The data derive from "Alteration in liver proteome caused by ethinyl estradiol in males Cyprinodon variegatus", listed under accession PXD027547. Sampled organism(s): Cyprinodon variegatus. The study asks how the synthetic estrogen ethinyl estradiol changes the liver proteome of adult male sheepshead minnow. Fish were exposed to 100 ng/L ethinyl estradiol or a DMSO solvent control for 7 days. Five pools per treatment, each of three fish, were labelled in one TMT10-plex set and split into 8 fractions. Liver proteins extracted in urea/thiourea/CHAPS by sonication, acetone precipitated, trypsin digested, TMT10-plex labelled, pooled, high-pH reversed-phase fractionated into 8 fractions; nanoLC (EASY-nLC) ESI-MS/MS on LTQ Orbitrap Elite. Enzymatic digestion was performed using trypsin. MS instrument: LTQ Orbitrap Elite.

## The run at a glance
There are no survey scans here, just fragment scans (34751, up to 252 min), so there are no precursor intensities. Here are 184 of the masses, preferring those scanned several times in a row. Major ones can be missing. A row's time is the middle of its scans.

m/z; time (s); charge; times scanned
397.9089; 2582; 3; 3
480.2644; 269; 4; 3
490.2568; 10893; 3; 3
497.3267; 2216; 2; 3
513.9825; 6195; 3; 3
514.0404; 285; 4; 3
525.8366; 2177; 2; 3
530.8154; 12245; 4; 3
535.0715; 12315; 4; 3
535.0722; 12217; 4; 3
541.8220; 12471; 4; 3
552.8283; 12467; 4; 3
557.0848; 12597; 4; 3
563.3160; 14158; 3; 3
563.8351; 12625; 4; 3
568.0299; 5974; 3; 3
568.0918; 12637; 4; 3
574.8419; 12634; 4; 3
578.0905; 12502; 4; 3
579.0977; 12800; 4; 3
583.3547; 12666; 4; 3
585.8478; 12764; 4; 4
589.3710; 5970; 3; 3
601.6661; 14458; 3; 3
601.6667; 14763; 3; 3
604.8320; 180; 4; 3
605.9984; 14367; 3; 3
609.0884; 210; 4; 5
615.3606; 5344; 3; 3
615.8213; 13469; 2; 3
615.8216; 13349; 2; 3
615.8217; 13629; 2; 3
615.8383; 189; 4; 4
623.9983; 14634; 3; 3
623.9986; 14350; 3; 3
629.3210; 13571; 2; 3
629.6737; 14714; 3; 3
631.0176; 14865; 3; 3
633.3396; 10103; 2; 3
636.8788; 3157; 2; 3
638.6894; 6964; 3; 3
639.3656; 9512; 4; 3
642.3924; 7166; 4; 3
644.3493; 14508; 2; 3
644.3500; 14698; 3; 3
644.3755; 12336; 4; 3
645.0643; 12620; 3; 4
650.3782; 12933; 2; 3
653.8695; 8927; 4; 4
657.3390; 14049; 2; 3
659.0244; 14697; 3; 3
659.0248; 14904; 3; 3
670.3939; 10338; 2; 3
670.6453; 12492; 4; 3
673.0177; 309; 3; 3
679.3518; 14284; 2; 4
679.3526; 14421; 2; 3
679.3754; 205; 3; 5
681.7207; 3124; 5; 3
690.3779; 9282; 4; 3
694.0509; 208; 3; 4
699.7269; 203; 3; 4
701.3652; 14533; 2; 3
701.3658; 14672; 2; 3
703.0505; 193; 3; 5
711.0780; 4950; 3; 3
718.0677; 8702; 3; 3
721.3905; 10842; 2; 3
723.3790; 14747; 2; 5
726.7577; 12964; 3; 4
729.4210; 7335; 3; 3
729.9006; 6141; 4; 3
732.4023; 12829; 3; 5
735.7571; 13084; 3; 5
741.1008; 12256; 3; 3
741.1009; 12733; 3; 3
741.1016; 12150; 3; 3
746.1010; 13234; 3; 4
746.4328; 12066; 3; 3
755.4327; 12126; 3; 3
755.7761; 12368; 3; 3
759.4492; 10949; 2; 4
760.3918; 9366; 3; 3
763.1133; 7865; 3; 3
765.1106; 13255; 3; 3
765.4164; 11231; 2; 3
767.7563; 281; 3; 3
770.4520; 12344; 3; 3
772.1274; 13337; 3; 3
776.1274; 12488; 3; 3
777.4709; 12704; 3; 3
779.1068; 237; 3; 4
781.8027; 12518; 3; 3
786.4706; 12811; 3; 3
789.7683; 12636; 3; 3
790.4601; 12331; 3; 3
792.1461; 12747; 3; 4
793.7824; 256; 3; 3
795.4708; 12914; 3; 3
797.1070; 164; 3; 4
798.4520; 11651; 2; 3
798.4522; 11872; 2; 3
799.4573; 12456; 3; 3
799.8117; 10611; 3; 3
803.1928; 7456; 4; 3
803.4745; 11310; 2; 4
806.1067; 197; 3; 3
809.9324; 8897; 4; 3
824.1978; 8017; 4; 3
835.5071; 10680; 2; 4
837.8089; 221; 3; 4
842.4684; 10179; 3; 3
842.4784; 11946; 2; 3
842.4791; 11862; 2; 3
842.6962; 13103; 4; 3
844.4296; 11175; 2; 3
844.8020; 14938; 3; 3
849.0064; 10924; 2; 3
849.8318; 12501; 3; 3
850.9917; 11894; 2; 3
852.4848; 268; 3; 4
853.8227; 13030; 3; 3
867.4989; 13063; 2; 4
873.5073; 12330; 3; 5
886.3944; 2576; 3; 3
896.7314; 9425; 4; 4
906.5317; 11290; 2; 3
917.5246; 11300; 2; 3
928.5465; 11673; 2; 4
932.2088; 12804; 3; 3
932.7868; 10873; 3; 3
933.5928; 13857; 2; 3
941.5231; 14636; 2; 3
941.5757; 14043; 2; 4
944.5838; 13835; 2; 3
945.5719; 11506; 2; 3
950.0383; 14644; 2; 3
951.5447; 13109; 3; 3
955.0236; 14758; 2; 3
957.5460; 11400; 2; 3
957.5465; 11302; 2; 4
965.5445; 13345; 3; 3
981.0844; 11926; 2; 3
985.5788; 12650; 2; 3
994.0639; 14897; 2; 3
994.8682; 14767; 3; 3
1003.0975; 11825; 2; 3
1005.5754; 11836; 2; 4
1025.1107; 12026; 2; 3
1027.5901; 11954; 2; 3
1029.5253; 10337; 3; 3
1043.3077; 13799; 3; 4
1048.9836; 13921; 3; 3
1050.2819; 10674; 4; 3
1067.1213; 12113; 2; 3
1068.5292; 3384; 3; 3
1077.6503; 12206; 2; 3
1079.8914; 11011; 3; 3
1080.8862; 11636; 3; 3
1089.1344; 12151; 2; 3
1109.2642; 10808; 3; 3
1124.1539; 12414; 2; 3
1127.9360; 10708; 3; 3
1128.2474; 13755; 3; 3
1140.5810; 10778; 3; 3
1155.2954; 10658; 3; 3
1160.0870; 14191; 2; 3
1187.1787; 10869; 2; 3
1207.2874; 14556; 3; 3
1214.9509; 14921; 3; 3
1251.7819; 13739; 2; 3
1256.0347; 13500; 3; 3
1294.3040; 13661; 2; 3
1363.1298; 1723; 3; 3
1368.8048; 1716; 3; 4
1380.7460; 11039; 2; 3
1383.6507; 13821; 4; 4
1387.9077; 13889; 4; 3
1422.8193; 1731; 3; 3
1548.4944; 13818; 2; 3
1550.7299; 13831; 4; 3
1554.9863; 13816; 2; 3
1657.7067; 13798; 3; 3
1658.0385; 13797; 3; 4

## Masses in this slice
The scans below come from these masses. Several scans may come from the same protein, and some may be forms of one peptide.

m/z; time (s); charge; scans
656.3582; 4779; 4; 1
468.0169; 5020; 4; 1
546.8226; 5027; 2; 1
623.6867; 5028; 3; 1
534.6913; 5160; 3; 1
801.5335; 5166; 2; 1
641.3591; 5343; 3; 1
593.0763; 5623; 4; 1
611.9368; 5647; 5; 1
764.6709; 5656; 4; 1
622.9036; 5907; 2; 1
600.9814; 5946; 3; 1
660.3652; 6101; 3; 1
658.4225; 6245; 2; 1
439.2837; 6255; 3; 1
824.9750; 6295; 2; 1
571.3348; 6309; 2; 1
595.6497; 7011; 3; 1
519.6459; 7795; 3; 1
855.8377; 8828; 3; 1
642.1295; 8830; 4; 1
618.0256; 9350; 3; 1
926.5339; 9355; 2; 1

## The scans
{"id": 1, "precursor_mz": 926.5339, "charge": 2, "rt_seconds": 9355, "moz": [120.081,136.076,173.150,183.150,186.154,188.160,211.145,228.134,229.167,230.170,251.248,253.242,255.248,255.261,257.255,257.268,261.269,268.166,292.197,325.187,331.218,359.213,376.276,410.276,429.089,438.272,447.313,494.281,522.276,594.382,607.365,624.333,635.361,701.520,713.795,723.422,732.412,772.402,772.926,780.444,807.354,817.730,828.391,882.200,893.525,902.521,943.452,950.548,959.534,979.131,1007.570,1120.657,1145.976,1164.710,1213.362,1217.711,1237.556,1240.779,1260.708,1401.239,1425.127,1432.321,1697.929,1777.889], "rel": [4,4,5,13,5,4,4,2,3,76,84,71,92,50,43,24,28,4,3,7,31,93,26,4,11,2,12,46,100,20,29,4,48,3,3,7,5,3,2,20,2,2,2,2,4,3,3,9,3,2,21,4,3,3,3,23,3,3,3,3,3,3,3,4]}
Fragment annotation:
mz,ion
120.081,F immonium
136.076,Y immonium
183.150,internal LP-CO
211.145,internal LP
228.134,internal IGG
230.170,cleaved tag
268.166,internal PIG
325.187,internal PIGG
331.218,a1
359.213,b1
376.276,y1
438.272,internal PIGGL
447.313,y2
494.281,a2
522.276,b2
594.382,y3
607.365,a3
635.361,b3
723.422,y4
732.412,b4
780.444,y5
893.525,y6
902.521,b6
950.548,y7
959.534,b7
1007.570,y8
1120.657,y9
1217.711,y10
Candidate sequences:
  [TMT6plex]-EYLPIGGLGEFAK[TMT6plex] - near certain, 99%
Source protein: Aspartate aminotransferase (A0A3Q2FD41)

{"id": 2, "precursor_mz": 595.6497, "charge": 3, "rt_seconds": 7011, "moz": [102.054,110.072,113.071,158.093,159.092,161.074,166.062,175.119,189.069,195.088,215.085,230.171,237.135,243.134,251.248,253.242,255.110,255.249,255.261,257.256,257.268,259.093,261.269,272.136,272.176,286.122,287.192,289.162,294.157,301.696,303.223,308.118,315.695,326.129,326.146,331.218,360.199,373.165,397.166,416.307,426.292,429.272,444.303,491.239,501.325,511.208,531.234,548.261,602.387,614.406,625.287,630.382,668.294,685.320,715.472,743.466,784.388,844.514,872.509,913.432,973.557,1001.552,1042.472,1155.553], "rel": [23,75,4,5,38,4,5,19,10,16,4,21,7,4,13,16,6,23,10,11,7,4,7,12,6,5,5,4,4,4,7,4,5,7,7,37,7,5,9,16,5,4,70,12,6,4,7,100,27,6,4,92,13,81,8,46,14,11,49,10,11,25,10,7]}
Fragment annotation:
mz,ion
102.054,E immonium
110.072,H immonium
158.093,y1-NH3
159.092,W immonium
161.074,internal GM-CO
175.119,y1
189.069,internal GM
195.088,internal HG
230.171,cleaved tag
237.135,internal VH
243.134,internal LE
259.093,internal EE
272.136,y2-NH3
289.162,y2
294.157,internal VHG
303.223,a1
326.129,internal HGM
331.218,b1
360.199,y3
397.166,internal HGMA
416.307,a2
426.292,b2-H2O
444.303,b2
491.239,y4
531.234,y5-NH3
548.261,y5
602.387,a3
630.382,b3
668.294,y6-NH3
685.320,y6
715.472,a4
743.466,b4
784.388,y7
844.514,a5
872.509,b5
913.432,y8
973.557,a6
1001.552,b6
1042.472,y9
1155.553,y10
Candidate sequences:
  [TMT6plex]-TLWLEEVHGMANR - near certain, 99%
Source protein: Aspartate aminotransferase (A0A3Q2FD41)

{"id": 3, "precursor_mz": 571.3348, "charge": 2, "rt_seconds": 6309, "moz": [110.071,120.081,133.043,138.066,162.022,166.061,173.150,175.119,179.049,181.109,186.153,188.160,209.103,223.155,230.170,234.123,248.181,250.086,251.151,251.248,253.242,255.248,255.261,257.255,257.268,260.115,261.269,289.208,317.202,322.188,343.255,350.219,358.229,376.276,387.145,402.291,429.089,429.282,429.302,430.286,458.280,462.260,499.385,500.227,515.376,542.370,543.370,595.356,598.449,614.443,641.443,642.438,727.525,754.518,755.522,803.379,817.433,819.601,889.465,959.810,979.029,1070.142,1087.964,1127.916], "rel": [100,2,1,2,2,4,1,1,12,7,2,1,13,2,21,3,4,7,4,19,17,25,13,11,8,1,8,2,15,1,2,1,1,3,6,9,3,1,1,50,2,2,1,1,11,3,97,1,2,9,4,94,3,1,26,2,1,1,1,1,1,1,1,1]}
Fragment annotation:
mz,ion
110.071,H immonium
133.043,C(cam) immonium
179.049,y1
181.109,internal HA-CO
209.103,internal HA
223.155,internal LH-CO
230.170,cleaved tag
250.086,y2
251.151,internal LH
289.208,a1
317.202,b1
322.188,internal LHA
350.219,internal VLH
387.145,y3
402.291,a2
430.286,b2
500.227,y4
515.376,a3
543.370,b3
614.443,a4
642.438,b4
727.525,a5
755.522,b5
Candidate sequences:
  [TMT6plex]-SIIVLHAC[Carbamidomethyl] - near certain, 99%
Source protein: Aspartate aminotransferase (A0A3Q2FD41)

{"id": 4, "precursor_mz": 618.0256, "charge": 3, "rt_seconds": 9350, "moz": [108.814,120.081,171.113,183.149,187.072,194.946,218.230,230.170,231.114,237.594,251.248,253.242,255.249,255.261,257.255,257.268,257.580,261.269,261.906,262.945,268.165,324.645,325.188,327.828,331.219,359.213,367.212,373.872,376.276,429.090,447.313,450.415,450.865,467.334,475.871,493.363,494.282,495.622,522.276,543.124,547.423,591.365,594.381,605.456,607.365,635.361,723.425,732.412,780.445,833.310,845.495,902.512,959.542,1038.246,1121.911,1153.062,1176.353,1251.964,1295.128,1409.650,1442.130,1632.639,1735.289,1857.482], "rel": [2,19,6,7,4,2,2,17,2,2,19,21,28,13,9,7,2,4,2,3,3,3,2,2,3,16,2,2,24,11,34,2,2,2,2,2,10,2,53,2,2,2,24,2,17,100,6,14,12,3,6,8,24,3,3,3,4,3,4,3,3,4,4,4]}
Same neutral mass as scan 1, at another charge and at about the same time. The peaks in common include that scan's b4, b6, b7, y1, y2, y3, y4 and y5.
Fragment annotation:
mz,ion
120.081,F immonium
171.113,internal IG
187.072,internal GE
230.170,cleaved tag
268.165,internal PIG
325.188,internal PIGG
331.219,a1
359.213,b1
376.276,y1
447.313,y2
494.282,a2
522.276,b2
594.381,y3
607.365,a3
635.361,b3
723.425,y4
732.412,b4
780.445,y5
845.495,b5
902.512,b6
959.542,b7
Candidate sequences:
  [TMT6plex]-EYLPIGGLGEFAK[TMT6plex] - near certain, 99%
Source protein: Aspartate aminotransferase (A0A3Q2FD41)

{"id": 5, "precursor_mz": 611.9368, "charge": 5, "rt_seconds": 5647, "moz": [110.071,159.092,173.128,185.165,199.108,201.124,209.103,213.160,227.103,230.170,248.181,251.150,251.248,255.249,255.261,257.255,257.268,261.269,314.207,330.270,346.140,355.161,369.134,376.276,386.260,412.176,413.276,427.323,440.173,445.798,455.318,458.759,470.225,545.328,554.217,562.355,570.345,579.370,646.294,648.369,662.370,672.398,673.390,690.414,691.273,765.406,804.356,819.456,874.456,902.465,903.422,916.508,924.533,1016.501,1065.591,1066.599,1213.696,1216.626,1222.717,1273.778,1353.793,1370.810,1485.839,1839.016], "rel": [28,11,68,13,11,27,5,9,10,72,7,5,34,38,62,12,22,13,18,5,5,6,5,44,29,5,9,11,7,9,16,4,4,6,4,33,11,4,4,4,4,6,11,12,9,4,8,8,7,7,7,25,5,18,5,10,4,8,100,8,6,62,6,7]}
Fragment annotation:
mz,ion
110.071,H immonium
159.092,W immonium
173.128,a2
201.124,b2
230.170,cleaved tag
314.207,b3
355.161,internal PEQ
369.134,internal HAC[Carbamidomethyl]
376.276,y1
413.276,b4
440.173,internal HAC[Carbamidomethyl]A
458.759,y5²⁺
470.225,internal PTGVD
545.328,y2-NH3
562.355,y2
570.345,internal DPK[TMT6plex]
673.390,y3-NH3
690.414,y3
819.456,y4
916.508,y5
1216.626,b11
1273.778,y6
1353.793,y7-NH3
1370.810,y7
1485.839,y8
Candidate sequences:
  SIIVLHAC[Carbamidomethyl]AHNPTGVDPK[TMT6plex]PEQWK[TMT6plex] - near certain, 99%
Source protein: Aspartate aminotransferase (A0A3Q2FD41)

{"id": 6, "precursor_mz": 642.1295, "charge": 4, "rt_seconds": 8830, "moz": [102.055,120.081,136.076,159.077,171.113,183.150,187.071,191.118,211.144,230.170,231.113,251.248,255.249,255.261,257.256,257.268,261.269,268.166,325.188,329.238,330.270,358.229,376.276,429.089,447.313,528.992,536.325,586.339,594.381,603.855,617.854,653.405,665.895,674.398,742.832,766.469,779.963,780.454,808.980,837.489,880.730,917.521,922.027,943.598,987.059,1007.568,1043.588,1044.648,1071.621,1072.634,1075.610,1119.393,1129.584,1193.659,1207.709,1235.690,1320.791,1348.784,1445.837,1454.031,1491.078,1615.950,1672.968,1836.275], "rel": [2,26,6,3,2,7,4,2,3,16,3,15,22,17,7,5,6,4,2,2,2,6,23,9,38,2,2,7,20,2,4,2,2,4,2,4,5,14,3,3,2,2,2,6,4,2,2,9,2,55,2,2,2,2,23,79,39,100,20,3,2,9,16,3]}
Compared with scan 4, the neutral mass is about 713.43 Da heavier. Shared peaks include that scan's y1, y2, y3 and y5. Moved by the same mass: scan 4's b1 to 1072.634 (b5 here), b2 to 1235.690 (b6 here), b3 to 1348.784 (b7 here), b4 to 1445.837 (b8 here), b6 to 1615.950 (b10 here).
Fragment annotation:
mz,ion
102.055,E immonium
120.081,F immonium
136.076,Y immonium
159.077,internal GE-CO
171.113,internal IG
183.150,internal LP-CO
187.071,internal GE
211.144,internal LP
230.170,cleaved tag
268.166,internal PIG
325.188,internal PIGG
358.229,b1
376.276,y1
447.313,y2
586.339,b3
594.381,y3
665.895,y11²⁺
779.963,b9²⁺
780.454,y5
922.027,b13²⁺
943.598,b4
1007.568,y8
1044.648,a5
1072.634,b5
1207.709,a6
1235.690,b6
1320.791,a7
1348.784,b7
1445.837,b8
1615.950,b10
1672.968,b11
Candidate sequences:
  [TMT6plex]-QLDK[TMT6plex]EYLPIGGLGEFAK[TMT6plex] - near certain, 99%
Source protein: Aspartate aminotransferase (A0A3Q2FD41)

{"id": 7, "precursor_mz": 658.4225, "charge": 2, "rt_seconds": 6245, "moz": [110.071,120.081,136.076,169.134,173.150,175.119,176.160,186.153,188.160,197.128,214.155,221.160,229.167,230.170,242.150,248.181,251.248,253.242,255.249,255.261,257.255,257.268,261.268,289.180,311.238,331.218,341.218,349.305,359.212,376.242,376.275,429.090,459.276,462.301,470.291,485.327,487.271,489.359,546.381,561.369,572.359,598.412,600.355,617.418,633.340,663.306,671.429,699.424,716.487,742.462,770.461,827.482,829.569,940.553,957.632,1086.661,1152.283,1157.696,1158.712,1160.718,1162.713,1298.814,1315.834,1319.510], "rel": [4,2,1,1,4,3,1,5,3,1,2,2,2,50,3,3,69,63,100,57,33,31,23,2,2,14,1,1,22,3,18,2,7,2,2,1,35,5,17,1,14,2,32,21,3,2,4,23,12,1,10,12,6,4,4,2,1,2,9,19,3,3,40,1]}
Fragment annotation:
mz,ion
230.170,cleaved tag
242.150,internal AGL
331.218,a1
341.218,internal QLV
359.212,b1
376.275,y1
459.276,a2
487.271,b2
489.359,y2
546.381,y3
572.359,a3
600.355,b3
617.418,y4
671.429,a4
699.424,b4
716.487,y5
742.462,a5
770.461,b5
827.482,b6
829.569,y6
957.632,y7
1315.834,precursor
Candidate sequences:
  [TMT6plex]-EQLVAGLK[TMT6plex] - near certain, 99%
Source protein: Aspartate aminotransferase (A0A3Q2FD41)

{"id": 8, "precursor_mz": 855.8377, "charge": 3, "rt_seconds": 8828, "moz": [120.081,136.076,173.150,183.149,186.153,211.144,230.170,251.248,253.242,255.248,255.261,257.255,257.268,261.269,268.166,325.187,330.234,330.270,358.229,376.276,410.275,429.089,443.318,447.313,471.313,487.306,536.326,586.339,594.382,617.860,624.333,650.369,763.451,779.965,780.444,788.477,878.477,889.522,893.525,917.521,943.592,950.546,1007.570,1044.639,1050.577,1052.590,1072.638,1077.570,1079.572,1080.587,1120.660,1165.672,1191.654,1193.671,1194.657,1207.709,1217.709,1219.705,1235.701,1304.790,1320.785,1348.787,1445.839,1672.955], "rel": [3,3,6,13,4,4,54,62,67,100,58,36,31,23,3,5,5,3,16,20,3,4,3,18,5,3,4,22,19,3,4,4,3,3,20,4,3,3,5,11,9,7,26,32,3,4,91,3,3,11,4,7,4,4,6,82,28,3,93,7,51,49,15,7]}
Same neutral mass as scan 6, at another charge and at about the same time. Shared peaks include that scan's b8, b9²⁺, b11, y1, y2, y3, y5 and y8.
Fragment annotation:
mz,ion
120.081,F immonium
136.076,Y immonium
230.170,cleaved tag
268.166,internal PIG
325.187,internal PIGG
330.234,a1
358.229,b1
376.276,y1
443.318,a2
447.313,y2
471.313,b2
586.339,b3
594.382,y3
650.369,internal K[TMT6plex]EY
763.451,internal K[TMT6plex]EYL
779.965,b9²⁺
780.444,y5
893.525,y6
943.592,b4
950.546,y7
1007.570,y8
1044.639,a5
1072.638,b5
1120.660,y9
1207.709,a6
1217.709,y10
1235.701,b6
1320.785,a7
1348.787,b7
1445.839,b8
1672.955,b11
Candidate sequences:
  [TMT6plex]-QLDK[TMT6plex]EYLPIGGLGEFAK[TMT6plex] - near certain, 99%
Source protein: Aspartate aminotransferase (A0A3Q2FD41)

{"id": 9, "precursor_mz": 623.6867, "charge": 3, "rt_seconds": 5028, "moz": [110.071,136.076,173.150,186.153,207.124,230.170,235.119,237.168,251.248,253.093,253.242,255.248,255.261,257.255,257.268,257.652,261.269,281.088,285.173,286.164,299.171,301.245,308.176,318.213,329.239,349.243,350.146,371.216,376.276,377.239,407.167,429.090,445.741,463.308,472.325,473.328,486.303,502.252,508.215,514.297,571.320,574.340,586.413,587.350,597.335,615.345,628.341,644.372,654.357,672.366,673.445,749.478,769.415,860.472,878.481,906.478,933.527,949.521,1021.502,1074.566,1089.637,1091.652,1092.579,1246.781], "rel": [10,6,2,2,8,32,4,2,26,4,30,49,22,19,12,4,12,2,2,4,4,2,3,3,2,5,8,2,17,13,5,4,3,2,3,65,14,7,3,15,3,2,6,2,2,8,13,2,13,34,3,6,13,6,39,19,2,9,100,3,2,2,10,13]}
Fragment annotation:
mz,ion
110.071,H immonium
136.076,Y immonium
207.124,internal PH-CO
230.170,cleaved tag
235.119,internal PH
237.168,y2²⁺
253.093,internal HD
257.652,b2²⁺
299.171,b3-H2O²⁺
308.176,b3²⁺
349.243,a1
350.146,internal PHD
376.276,y1
377.239,b1
407.167,internal GPHD
473.328,y2
486.303,a2
502.252,b7-H2O²⁺
514.297,b2
586.413,y3
587.350,a3
597.335,b3-H2O
615.345,b3
644.372,a4
654.357,b4-H2O
672.366,b4
749.478,y4
769.415,b5
878.481,a6
906.478,b6
1021.502,b7
Candidate sequences:
  [TMT6plex]-FHTGPHDVYLPK[TMT6plex] - near certain, 99%
Source protein: Aspartate aminotransferase (A0A3Q2FD41)

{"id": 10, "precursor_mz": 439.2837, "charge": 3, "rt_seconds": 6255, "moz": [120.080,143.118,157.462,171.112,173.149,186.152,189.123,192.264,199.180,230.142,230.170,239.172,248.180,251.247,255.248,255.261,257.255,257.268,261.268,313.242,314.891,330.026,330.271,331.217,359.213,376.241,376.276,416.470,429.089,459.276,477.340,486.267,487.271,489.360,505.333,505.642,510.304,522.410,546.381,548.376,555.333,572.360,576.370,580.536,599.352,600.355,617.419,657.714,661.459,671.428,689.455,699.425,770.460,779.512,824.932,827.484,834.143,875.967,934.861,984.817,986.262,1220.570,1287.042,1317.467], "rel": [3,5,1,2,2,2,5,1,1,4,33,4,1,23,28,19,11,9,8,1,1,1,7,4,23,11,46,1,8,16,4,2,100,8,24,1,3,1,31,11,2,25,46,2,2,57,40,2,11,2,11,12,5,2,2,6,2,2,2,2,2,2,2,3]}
Same neutral mass as scan 7, in a different charge state and at about the same time. Recurring here: scan 7's b3, b4, b5, b6, y1, y2, y3 and y4.
Fragment annotation:
mz,ion
143.118,internal VA-CO
171.112,internal VA
230.170,cleaved tag
331.217,a1
359.213,b1
376.276,y1
459.276,a2
487.271,b2
489.360,y2
546.381,y3
572.360,a3
600.355,b3
617.419,y4
671.428,a4
699.425,b4
770.460,b5
827.484,b6
Candidate sequences:
  [TMT6plex]-EQLVAGLK[TMT6plex] - near certain, 99%
Source protein: Aspartate aminotransferase (A0A3Q2FD41)

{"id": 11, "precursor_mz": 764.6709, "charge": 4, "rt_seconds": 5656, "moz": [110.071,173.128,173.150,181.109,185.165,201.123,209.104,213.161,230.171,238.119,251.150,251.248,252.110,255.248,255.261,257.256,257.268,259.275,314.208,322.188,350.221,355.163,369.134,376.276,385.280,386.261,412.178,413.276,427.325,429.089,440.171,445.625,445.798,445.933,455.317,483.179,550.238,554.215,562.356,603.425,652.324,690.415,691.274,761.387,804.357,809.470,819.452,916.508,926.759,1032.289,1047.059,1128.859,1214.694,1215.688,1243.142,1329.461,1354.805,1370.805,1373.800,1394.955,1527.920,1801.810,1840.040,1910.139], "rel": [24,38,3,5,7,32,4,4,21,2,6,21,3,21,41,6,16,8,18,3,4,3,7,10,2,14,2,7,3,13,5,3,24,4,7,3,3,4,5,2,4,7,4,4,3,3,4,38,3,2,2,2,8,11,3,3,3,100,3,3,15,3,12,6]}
Same neutral mass as scan 5, in a different charge state and at about the same time. Shared peaks include that scan's b2, b3, b4, y1, y2, y3, y4 and y5.
Fragment annotation:
mz,ion
110.071,H immonium
173.128,a2
181.109,internal HA-CO
185.165,internal IV-CO
201.123,b2
209.104,internal HA
213.161,internal IV
230.171,cleaved tag
251.150,internal LH
252.110,internal HN
314.208,b3
322.188,internal LHA
350.221,internal VLH
355.163,internal PEQ
369.134,internal HAC[Carbamidomethyl]
376.276,y1
385.280,a4
413.276,b4
427.325,internal PK[TMT6plex]-CO
440.171,internal HAC[Carbamidomethyl]A
455.317,internal PK[TMT6plex]
483.179,internal C[Carbamidomethyl]AHN
562.356,y2
690.415,y3
809.470,internal PK[TMT6plex]PEQ
819.452,y4
916.508,y5
1840.040,y12
Candidate sequences:
  SIIVLHAC[Carbamidomethyl]AHNPTGVDPK[TMT6plex]PEQWK[TMT6plex] - very likely, 90%
Source protein: Aspartate aminotransferase (A0A3Q2FD41)

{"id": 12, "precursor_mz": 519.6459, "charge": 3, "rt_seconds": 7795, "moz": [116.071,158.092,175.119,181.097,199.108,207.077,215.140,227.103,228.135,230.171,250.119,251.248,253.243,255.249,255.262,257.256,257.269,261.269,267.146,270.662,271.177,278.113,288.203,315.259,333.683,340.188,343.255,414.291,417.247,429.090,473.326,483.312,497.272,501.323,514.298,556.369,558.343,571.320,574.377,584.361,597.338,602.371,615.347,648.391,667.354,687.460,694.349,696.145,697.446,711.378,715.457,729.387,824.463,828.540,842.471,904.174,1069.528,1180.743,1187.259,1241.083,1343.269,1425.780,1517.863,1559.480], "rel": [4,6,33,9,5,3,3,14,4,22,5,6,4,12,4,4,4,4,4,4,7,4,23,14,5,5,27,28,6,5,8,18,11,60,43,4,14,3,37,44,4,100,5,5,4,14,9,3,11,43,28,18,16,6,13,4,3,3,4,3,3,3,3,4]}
Fragment annotation:
mz,ion
158.092,y1-NH3
175.119,y1
181.097,internal TP-H2O
199.108,internal TP
215.140,internal TI
227.103,internal PE
228.135,internal LN
230.171,cleaved tag
271.177,y2-NH3
288.203,y2
315.259,a1
340.188,internal PEL
343.255,b1
414.291,b2
417.247,y3
473.326,a3
483.312,b3-H2O
497.272,y4-NH3
501.323,b3
514.298,y4
574.377,a4
584.361,b4-H2O
597.338,y5-H2O
602.371,b4
615.347,y5
687.460,a5
697.446,b5-H2O
711.378,y6-H2O
715.457,b5
729.387,y6
824.463,y7-H2O
828.540,b6
842.471,y7
Candidate sequences:
  [TMT6plex]-IASTILNTPELR - near certain, 99%
Source protein: Aspartate aminotransferase (A0A3Q2FD41)

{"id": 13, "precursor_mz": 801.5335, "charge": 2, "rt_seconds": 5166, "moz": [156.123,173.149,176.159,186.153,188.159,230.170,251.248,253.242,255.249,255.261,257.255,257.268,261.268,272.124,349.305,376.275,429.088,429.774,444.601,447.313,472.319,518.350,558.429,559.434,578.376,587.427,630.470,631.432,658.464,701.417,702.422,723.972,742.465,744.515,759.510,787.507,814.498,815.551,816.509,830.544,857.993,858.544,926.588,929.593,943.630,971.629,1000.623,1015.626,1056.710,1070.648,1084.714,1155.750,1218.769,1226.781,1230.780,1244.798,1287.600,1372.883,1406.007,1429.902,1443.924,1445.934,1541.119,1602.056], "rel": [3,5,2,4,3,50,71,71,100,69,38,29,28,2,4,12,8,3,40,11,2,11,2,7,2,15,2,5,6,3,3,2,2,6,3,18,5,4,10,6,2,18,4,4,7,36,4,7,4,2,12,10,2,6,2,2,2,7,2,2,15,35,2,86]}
Fragment annotation:
mz,ion
230.170,cleaved tag
272.124,internal AEA
376.275,y1
429.774,b4²⁺
447.313,y2
518.350,y3
559.434,a1
578.376,b7²⁺
587.427,b1
630.470,a2
631.432,y4
658.464,b2
744.515,y5
759.510,a3
787.507,b3
815.551,y6
830.544,a4
858.544,b4
926.588,y7-H2O
943.630,a5
971.629,b5
1015.626,y8
1056.710,a6
1084.714,b6
1155.750,b7
1226.781,b8
1602.056,precursor
Candidate sequences:
  [TMT6plex]-K[TMT6plex]AEALIAAK[TMT6plex] - near certain, 99%
Source protein: Aspartate aminotransferase (A0A3Q2FD41)

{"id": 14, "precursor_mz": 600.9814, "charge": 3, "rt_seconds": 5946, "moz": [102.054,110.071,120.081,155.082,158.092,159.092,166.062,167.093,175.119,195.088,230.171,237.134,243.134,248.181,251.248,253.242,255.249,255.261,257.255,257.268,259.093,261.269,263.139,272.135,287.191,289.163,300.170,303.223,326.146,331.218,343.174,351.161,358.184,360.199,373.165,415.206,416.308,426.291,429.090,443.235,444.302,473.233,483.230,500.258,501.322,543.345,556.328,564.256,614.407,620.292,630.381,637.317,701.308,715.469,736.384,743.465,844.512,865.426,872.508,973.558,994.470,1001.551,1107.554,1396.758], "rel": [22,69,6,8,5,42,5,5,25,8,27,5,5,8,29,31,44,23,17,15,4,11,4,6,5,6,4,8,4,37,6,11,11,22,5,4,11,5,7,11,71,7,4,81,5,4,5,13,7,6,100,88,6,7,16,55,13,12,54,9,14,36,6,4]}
Relative to scan 2, the neutral mass is about 16.00 Da heavier. The peaks in common include scan 2's b2, b3, b4, b5, b6, y1, y2 and y3. Moved by the same mass: that scan's y5 to 564.256, y6 to 701.308.
Fragment annotation:
mz,ion
102.054,E immonium
110.071,H immonium
158.092,y1-NH3
159.092,W immonium
167.093,internal HG-CO
175.119,y1
195.088,internal HG
230.171,cleaved tag
237.134,internal VH
243.134,internal LE
259.093,internal EE
272.135,y2-NH3
289.163,y2
300.170,internal LW
303.223,a1
331.218,b1
343.174,y3-NH3
351.161,y6²⁺
360.199,y3
416.308,a2
426.291,b2-H2O
443.235,y4-CH4SO
444.302,b2
500.258,y5-CH4SO
564.256,y5
630.381,b3
637.317,y6-CH4SO
701.308,y6
715.469,a4
736.384,y7-CH4SO
743.465,b4
844.512,a5
865.426,y8-CH4SO
872.508,b5
973.558,a6
994.470,y9-CH4SO
1001.551,b6
1107.554,y10-CH4SO
Candidate sequences:
  [TMT6plex]-TLWLEEVHGM[Oxidation]ANR - near certain, 99%
Source protein: Aspartate aminotransferase (A0A3Q2FD41)

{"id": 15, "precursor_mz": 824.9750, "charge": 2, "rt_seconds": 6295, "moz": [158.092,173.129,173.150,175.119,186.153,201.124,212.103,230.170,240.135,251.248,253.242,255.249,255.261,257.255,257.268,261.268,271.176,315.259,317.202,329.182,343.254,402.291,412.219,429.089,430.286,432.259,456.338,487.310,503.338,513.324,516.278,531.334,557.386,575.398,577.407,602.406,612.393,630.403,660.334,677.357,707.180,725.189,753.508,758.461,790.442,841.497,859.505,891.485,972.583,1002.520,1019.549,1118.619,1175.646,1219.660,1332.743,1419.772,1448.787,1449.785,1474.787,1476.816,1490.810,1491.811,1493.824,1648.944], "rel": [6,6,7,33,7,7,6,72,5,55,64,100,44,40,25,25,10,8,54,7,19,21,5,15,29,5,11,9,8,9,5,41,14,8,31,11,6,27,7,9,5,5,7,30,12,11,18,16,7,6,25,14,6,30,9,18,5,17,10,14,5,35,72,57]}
Fragment annotation:
mz,ion
158.092,y1-NH3
175.119,y1
230.170,cleaved tag
271.176,y2-NH3
317.202,b1
329.182,internal TVQ
402.291,a2
430.286,b2
432.259,y4
503.338,a3
513.324,b3-H2O
516.278,y5-NH3
531.334,b3
602.406,a4
612.393,b4-H2O
630.403,b4
660.334,y7-NH3
677.357,y7
758.461,b5
790.442,y8
841.497,b6-H2O
859.505,b6
891.485,y9
1002.520,y10-NH3
1019.549,y10
1118.619,y11
1219.660,y12
1332.743,y13
1648.944,precursor
Candidate sequences:
  [TMT6plex]-SITVQTISGTGSLR - near certain, 99%
Source protein: Aspartate aminotransferase (A0A3Q2FD41)

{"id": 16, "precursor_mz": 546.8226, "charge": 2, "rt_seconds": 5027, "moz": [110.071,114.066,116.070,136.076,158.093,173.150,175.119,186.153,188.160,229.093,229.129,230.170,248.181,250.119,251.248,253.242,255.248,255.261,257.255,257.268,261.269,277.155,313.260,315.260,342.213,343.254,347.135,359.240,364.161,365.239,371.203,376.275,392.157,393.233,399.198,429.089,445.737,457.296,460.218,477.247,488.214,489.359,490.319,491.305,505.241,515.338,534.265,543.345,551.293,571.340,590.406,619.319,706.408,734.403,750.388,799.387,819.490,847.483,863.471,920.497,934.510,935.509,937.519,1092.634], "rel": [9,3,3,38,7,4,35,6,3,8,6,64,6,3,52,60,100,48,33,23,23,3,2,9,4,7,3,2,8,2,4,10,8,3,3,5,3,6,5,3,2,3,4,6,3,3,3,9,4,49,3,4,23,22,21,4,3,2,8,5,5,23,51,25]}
Fragment annotation:
mz,ion
136.076,Y immonium
158.093,y1-NH3
175.119,y1
229.093,internal GGN
229.129,y2-NH3
230.170,cleaved tag
315.260,a1
342.213,y3-NH3
343.254,b1
359.240,y3
392.157,internal GGNY
457.296,b3
543.345,a4
571.340,b4
619.319,y5-NH3
706.408,a5
734.403,b5
750.388,y7
819.490,a6
847.483,b6
1092.634,precursor
Candidate sequences:
  [TMT6plex]-IGGNYLAR - near certain, 98%
Source protein: Aspartate aminotransferase (A0A3Q2FD41)

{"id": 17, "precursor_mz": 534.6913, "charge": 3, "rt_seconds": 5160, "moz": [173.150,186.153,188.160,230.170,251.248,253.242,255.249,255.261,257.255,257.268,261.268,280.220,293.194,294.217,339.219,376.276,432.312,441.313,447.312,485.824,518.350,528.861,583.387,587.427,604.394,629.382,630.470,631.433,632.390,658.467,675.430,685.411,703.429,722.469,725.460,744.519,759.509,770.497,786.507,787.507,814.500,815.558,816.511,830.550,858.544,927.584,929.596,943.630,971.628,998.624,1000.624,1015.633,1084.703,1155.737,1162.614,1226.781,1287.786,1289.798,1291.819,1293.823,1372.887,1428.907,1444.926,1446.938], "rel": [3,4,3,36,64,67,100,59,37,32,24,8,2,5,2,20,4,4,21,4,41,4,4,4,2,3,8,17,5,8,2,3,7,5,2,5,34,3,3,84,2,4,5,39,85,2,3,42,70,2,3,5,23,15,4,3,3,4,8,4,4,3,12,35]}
The same neutral mass as scan 13, in a different charge state and at about the same time. Shared peaks include that scan's b8, y1, y2, y3, y4, y5, y6 and y8.
Fragment annotation:
mz,ion
230.170,cleaved tag
294.217,b1²⁺
376.276,y1
447.312,y2
518.350,y3
587.427,b1
630.470,a2
631.433,y4
658.467,b2
744.519,y5
759.509,a3
787.507,b3
815.558,y6
830.550,a4
858.544,b4
943.630,a5
971.628,b5
1015.633,y8
1084.703,b6
1226.781,b8
Candidate sequences:
  [TMT6plex]-K[TMT6plex]AEALIAAK[TMT6plex] - near certain, 99%
Source protein: Aspartate aminotransferase (A0A3Q2FD41)

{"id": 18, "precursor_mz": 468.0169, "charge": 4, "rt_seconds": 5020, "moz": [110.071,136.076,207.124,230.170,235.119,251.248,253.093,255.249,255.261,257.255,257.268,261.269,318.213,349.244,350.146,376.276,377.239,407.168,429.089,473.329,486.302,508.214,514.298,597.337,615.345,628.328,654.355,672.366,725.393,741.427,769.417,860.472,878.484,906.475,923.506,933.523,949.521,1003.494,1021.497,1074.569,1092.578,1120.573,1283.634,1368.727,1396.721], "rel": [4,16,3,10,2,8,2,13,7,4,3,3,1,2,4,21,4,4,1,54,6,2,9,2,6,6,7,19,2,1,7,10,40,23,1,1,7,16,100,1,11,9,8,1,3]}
The same neutral mass as scan 9, in a different charge state and at about the same time. Recurring here: scan 9's b2, b3, b4, b5, b6, b7, y1 and y2.
Fragment annotation:
mz,ion
110.071,H immonium
136.076,Y immonium
207.124,internal PH-CO
230.170,cleaved tag
235.119,internal PH
253.093,internal HD
349.244,a1
350.146,internal PHD
376.276,y1
377.239,b1
407.168,internal GPHD
473.329,y2
486.302,a2
514.298,b2
597.337,b3-H2O
615.345,b3
654.355,b4-H2O
672.366,b4
741.427,a5
769.417,b5
878.484,a6
906.475,b6
1003.494,b7-H2O
1021.497,b7
1092.578,a8
1120.573,b8
1283.634,b9
1368.727,a10
1396.721,b10
Candidate sequences:
  [TMT6plex]-FHTGPHDVYLPK[TMT6plex] - near certain, 99%
Source protein: Aspartate aminotransferase (A0A3Q2FD41)

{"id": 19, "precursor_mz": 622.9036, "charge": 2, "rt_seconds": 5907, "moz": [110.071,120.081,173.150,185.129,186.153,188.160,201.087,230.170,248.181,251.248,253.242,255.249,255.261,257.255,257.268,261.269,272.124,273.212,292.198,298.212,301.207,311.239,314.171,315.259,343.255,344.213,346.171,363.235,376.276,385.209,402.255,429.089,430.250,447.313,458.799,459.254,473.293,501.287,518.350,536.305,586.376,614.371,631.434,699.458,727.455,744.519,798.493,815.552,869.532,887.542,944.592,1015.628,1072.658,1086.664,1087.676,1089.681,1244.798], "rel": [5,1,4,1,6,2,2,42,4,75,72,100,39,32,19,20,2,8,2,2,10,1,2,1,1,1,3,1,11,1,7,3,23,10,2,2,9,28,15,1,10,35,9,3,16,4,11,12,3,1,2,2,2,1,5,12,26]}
Relative to scan 17, this peptide measures about 357.26 Da lighter. Recurring here: scan 17's y1, y2, y3, y4, y5 and y6. Shifted by that mass: that scan's b2 to 301.207 (b1 here), b3 to 430.250 (b2 here), b4 to 501.287 (b3 here), b5 to 614.371 (b4 here), b6 to 727.455 (b5 here).
Fragment annotation:
mz,ion
230.170,cleaved tag
273.212,a1
298.212,internal ALI
301.207,b1
314.171,internal EAL
376.276,y1
402.255,a2
430.250,b2
447.313,y2
473.293,a3
501.287,b3
518.350,y3
586.376,a4
614.371,b4
631.434,y4
699.458,a5
727.455,b5
744.519,y5
798.493,b6
815.552,y6
869.532,b7
944.592,y7
1244.798,precursor
Candidate sequences:
  [TMT6plex]-AEALIAAK[TMT6plex] - near certain, 99%
Source protein: Aspartate aminotransferase (A0A3Q2FD41)

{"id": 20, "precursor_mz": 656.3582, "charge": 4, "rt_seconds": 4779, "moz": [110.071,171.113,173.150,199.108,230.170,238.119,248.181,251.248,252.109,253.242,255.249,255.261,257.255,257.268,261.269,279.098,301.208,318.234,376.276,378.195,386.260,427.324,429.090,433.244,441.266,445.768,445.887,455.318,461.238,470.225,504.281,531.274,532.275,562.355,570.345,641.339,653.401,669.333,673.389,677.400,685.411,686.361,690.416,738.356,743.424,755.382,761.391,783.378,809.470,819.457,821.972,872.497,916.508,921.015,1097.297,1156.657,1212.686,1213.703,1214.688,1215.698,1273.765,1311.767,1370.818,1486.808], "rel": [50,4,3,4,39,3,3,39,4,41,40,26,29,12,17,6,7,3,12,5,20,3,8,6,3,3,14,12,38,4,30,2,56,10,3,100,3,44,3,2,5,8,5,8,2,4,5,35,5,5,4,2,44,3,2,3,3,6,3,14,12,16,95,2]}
Relative to scan 5, the neutral mass is about 433.24 Da lighter. The peaks in common include that scan's y1, y2, y3, y4, y5, y6 and y7. Moved by the same mass: that scan's b11 to 783.378 (b5 here).
Fragment annotation:
mz,ion
110.071,H immonium
171.113,internal PT-CO
199.108,internal PT
230.170,cleaved tag
252.109,internal HN
301.208,b1
376.276,y1
427.324,internal PK[TMT6plex]-CO
433.244,a2
455.318,internal PK[TMT6plex]
461.238,b2
470.225,internal PTGVD
504.281,a3
532.275,b3
562.355,y2
570.345,internal DPK[TMT6plex]
641.339,a4
669.333,b4
673.389,y3-NH3
677.400,y7-NH3²⁺
690.416,y3
743.424,y8²⁺
755.382,a5
783.378,b5
809.470,internal PK[TMT6plex]PEQ
819.457,y4
916.508,y5
1273.765,y6
1370.818,y7
Candidate sequences:
  [TMT6plex]-AC[Carbamidomethyl]AHNPTGVDPK[TMT6plex]PEQWK[TMT6plex] - near certain, 99%
Source protein: Aspartate aminotransferase (A0A3Q2FD41)

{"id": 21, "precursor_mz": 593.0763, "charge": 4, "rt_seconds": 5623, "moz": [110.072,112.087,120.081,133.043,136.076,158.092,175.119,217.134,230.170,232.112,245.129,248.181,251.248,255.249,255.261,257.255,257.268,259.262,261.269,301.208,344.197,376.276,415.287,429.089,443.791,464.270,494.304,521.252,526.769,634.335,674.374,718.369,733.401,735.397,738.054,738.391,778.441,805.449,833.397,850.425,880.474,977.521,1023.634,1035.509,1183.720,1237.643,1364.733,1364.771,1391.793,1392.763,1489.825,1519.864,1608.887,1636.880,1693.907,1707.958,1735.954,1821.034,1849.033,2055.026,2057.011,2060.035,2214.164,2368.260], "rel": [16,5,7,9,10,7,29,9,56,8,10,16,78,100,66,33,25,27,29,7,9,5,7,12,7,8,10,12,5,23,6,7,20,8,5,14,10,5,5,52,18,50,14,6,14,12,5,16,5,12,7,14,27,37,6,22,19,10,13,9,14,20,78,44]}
Fragment annotation:
mz,ion
112.087,R-NH3 immonium
120.081,F immonium
133.043,C(cam) immonium
136.076,Y immonium
158.092,y1-NH3
175.119,y1
230.170,cleaved tag
301.208,b1
344.197,internal PFV
464.270,b2
521.252,y4
634.335,y5
718.369,b4-NH3
733.401,y6
735.397,b4
833.397,b5-NH3
850.425,b5
880.474,y7
977.521,y8
1035.509,b7
1364.771,a8
1391.793,y10
1392.763,b8
1489.825,b9
1519.864,y11
1608.887,a10
1636.880,b10
1707.958,a11
1735.954,b11
1821.034,a12
1849.033,b12
Candidate sequences:
  [TMT6plex]-AYRDDQGK[TMT6plex]PFVLSC[Carbamidomethyl]VR - near certain, 99%
Source protein: Aspartate aminotransferase (A0A3Q2FD41)

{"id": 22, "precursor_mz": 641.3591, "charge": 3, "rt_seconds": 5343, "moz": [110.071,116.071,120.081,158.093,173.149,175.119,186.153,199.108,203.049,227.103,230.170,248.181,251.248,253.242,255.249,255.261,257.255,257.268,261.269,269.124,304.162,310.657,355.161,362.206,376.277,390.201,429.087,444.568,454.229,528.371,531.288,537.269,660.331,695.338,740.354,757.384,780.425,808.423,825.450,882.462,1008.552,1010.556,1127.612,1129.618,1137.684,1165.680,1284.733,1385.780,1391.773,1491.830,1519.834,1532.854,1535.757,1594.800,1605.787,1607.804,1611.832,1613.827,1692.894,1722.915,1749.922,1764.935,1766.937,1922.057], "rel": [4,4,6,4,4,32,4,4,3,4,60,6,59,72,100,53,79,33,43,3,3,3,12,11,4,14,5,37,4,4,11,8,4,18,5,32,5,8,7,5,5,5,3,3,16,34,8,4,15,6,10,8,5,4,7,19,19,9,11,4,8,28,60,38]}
Fragment annotation:
mz,ion
120.081,F immonium
158.093,y1-NH3
175.119,y1
230.170,cleaved tag
304.162,y2
355.161,internal PEQ
362.206,a1
390.201,b1
454.229,internal PEQV
528.371,internal GLK[TMT6plex]
531.288,y4
537.269,b2
660.331,y5
695.338,b4
740.354,y6-NH3
757.384,y6
780.425,a5
808.423,b5
1137.684,a6
1165.680,b6
1391.773,b8
1491.830,a9
1519.834,b9
1532.854,y11
1922.057,precursor
Candidate sequences:
  [TMT6plex]-C[Carbamidomethyl]FTGLK[TMT6plex]PEQVER - near certain, 99%
Source protein: Aspartate aminotransferase (A0A3Q2FD41)

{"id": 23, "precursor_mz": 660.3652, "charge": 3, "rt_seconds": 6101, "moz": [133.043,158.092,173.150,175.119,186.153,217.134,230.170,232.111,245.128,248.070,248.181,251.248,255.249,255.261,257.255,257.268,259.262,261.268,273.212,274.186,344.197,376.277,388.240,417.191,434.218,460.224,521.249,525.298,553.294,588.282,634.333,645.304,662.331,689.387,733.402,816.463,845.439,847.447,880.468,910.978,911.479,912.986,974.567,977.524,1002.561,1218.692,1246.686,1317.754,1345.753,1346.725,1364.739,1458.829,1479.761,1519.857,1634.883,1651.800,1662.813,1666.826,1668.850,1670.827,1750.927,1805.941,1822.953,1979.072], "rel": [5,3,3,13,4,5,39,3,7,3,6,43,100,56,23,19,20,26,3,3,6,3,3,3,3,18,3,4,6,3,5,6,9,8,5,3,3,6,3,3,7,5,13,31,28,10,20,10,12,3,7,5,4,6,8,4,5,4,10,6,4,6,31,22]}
Against scan 21, this peptide measures about 390.20 Da lighter. Shared peaks include scan 21's y1, y4, y5, y6, y7, y8 and y11. Moved by the same mass: scan 21's b5 to 460.224 (b2 here), b7 to 645.304 (b4 here), b8 to 1002.561 (b5 here), b10 to 1246.686 (b7 here), b11 to 1345.753 (b8 here).
Fragment annotation:
mz,ion
133.043,C(cam) immonium
158.092,y1-NH3
175.119,y1
230.170,cleaved tag
274.186,y2
344.197,internal PFV
417.191,y3-NH3
434.218,y3
460.224,b2
521.249,y4
588.282,b3
634.333,y5
645.304,b4
733.402,y6
880.468,y7
974.567,a5
977.524,y8
1002.561,b5
1218.692,a7
1246.686,b7
1317.754,y9-NH3
1345.753,b8
1458.829,b9
1519.857,y11
1634.883,y12
1979.072,precursor
Candidate sequences:
  [TMT6plex]-DDQGK[TMT6plex]PFVLSC[Carbamidomethyl]VR - near certain, 99%
Source protein: Aspartate aminotransferase (A0A3Q2FD41)

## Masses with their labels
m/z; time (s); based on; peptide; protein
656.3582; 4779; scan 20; [TMT6plex]-AC[Carbamidomethyl]AHNPTGVDPK[TMT6plex]PEQWK[TMT6plex]; Aspartate aminotransferase (A0A3Q2FD41)
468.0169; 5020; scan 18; [TMT6plex]-FHTGPHDVYLPK[TMT6plex]; Aspartate aminotransferase (A0A3Q2FD41)
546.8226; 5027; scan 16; [TMT6plex]-IGGNYLAR; Aspartate aminotransferase (A0A3Q2FD41)
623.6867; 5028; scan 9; [TMT6plex]-FHTGPHDVYLPK[TMT6plex]; Aspartate aminotransferase (A0A3Q2FD41)
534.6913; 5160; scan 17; [TMT6plex]-K[TMT6plex]AEALIAAK[TMT6plex]; Aspartate aminotransferase (A0A3Q2FD41)
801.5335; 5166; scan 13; [TMT6plex]-K[TMT6plex]AEALIAAK[TMT6plex]; Aspartate aminotransferase (A0A3Q2FD41)
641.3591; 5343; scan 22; [TMT6plex]-C[Carbamidomethyl]FTGLK[TMT6plex]PEQVER; Aspartate aminotransferase (A0A3Q2FD41)
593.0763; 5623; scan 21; [TMT6plex]-AYRDDQGK[TMT6plex]PFVLSC[Carbamidomethyl]VR; Aspartate aminotransferase (A0A3Q2FD41)
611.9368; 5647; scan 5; SIIVLHAC[Carbamidomethyl]AHNPTGVDPK[TMT6plex]PEQWK[TMT6plex]; Aspartate aminotransferase (A0A3Q2FD41)
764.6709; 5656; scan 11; SIIVLHAC[Carbamidomethyl]AHNPTGVDPK[TMT6plex]PEQWK[TMT6plex]; Aspartate aminotransferase (A0A3Q2FD41)
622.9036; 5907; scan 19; [TMT6plex]-AEALIAAK[TMT6plex]; Aspartate aminotransferase (A0A3Q2FD41)
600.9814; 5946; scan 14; [TMT6plex]-TLWLEEVHGM[Oxidation]ANR; Aspartate aminotransferase (A0A3Q2FD41)
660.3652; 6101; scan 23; [TMT6plex]-DDQGK[TMT6plex]PFVLSC[Carbamidomethyl]VR; Aspartate aminotransferase (A0A3Q2FD41)
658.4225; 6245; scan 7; [TMT6plex]-EQLVAGLK[TMT6plex]; Aspartate aminotransferase (A0A3Q2FD41)
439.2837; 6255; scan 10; [TMT6plex]-EQLVAGLK[TMT6plex]; Aspartate aminotransferase (A0A3Q2FD41)
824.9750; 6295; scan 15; [TMT6plex]-SITVQTISGTGSLR; Aspartate aminotransferase (A0A3Q2FD41)
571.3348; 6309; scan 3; [TMT6plex]-SIIVLHAC[Carbamidomethyl]; Aspartate aminotransferase (A0A3Q2FD41)
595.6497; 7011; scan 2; [TMT6plex]-TLWLEEVHGMANR; Aspartate aminotransferase (A0A3Q2FD41)
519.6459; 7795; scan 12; [TMT6plex]-IASTILNTPELR; Aspartate aminotransferase (A0A3Q2FD41)
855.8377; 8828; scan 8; [TMT6plex]-QLDK[TMT6plex]EYLPIGGLGEFAK[TMT6plex]; Aspartate aminotransferase (A0A3Q2FD41)
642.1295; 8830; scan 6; [TMT6plex]-QLDK[TMT6plex]EYLPIGGLGEFAK[TMT6plex]; Aspartate aminotransferase (A0A3Q2FD41)
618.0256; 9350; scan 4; [TMT6plex]-EYLPIGGLGEFAK[TMT6plex]; Aspartate aminotransferase (A0A3Q2FD41)
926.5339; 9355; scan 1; [TMT6plex]-EYLPIGGLGEFAK[TMT6plex]; Aspartate aminotransferase (A0A3Q2FD41)

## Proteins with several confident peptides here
- Scans 1, 2, 3, 4, 5, 6, 7, 8, 9, 10, 11, 12, 13, 14, 15, 16, 17, 18, 19, 20, 21, 22 and 23: 16 peptides of Aspartate aminotransferase (A0A3Q2FD41). These scans cover residues 64-105, 124-157, 203-225, 324-348, 354-361 and 380-391 of its 428 residues.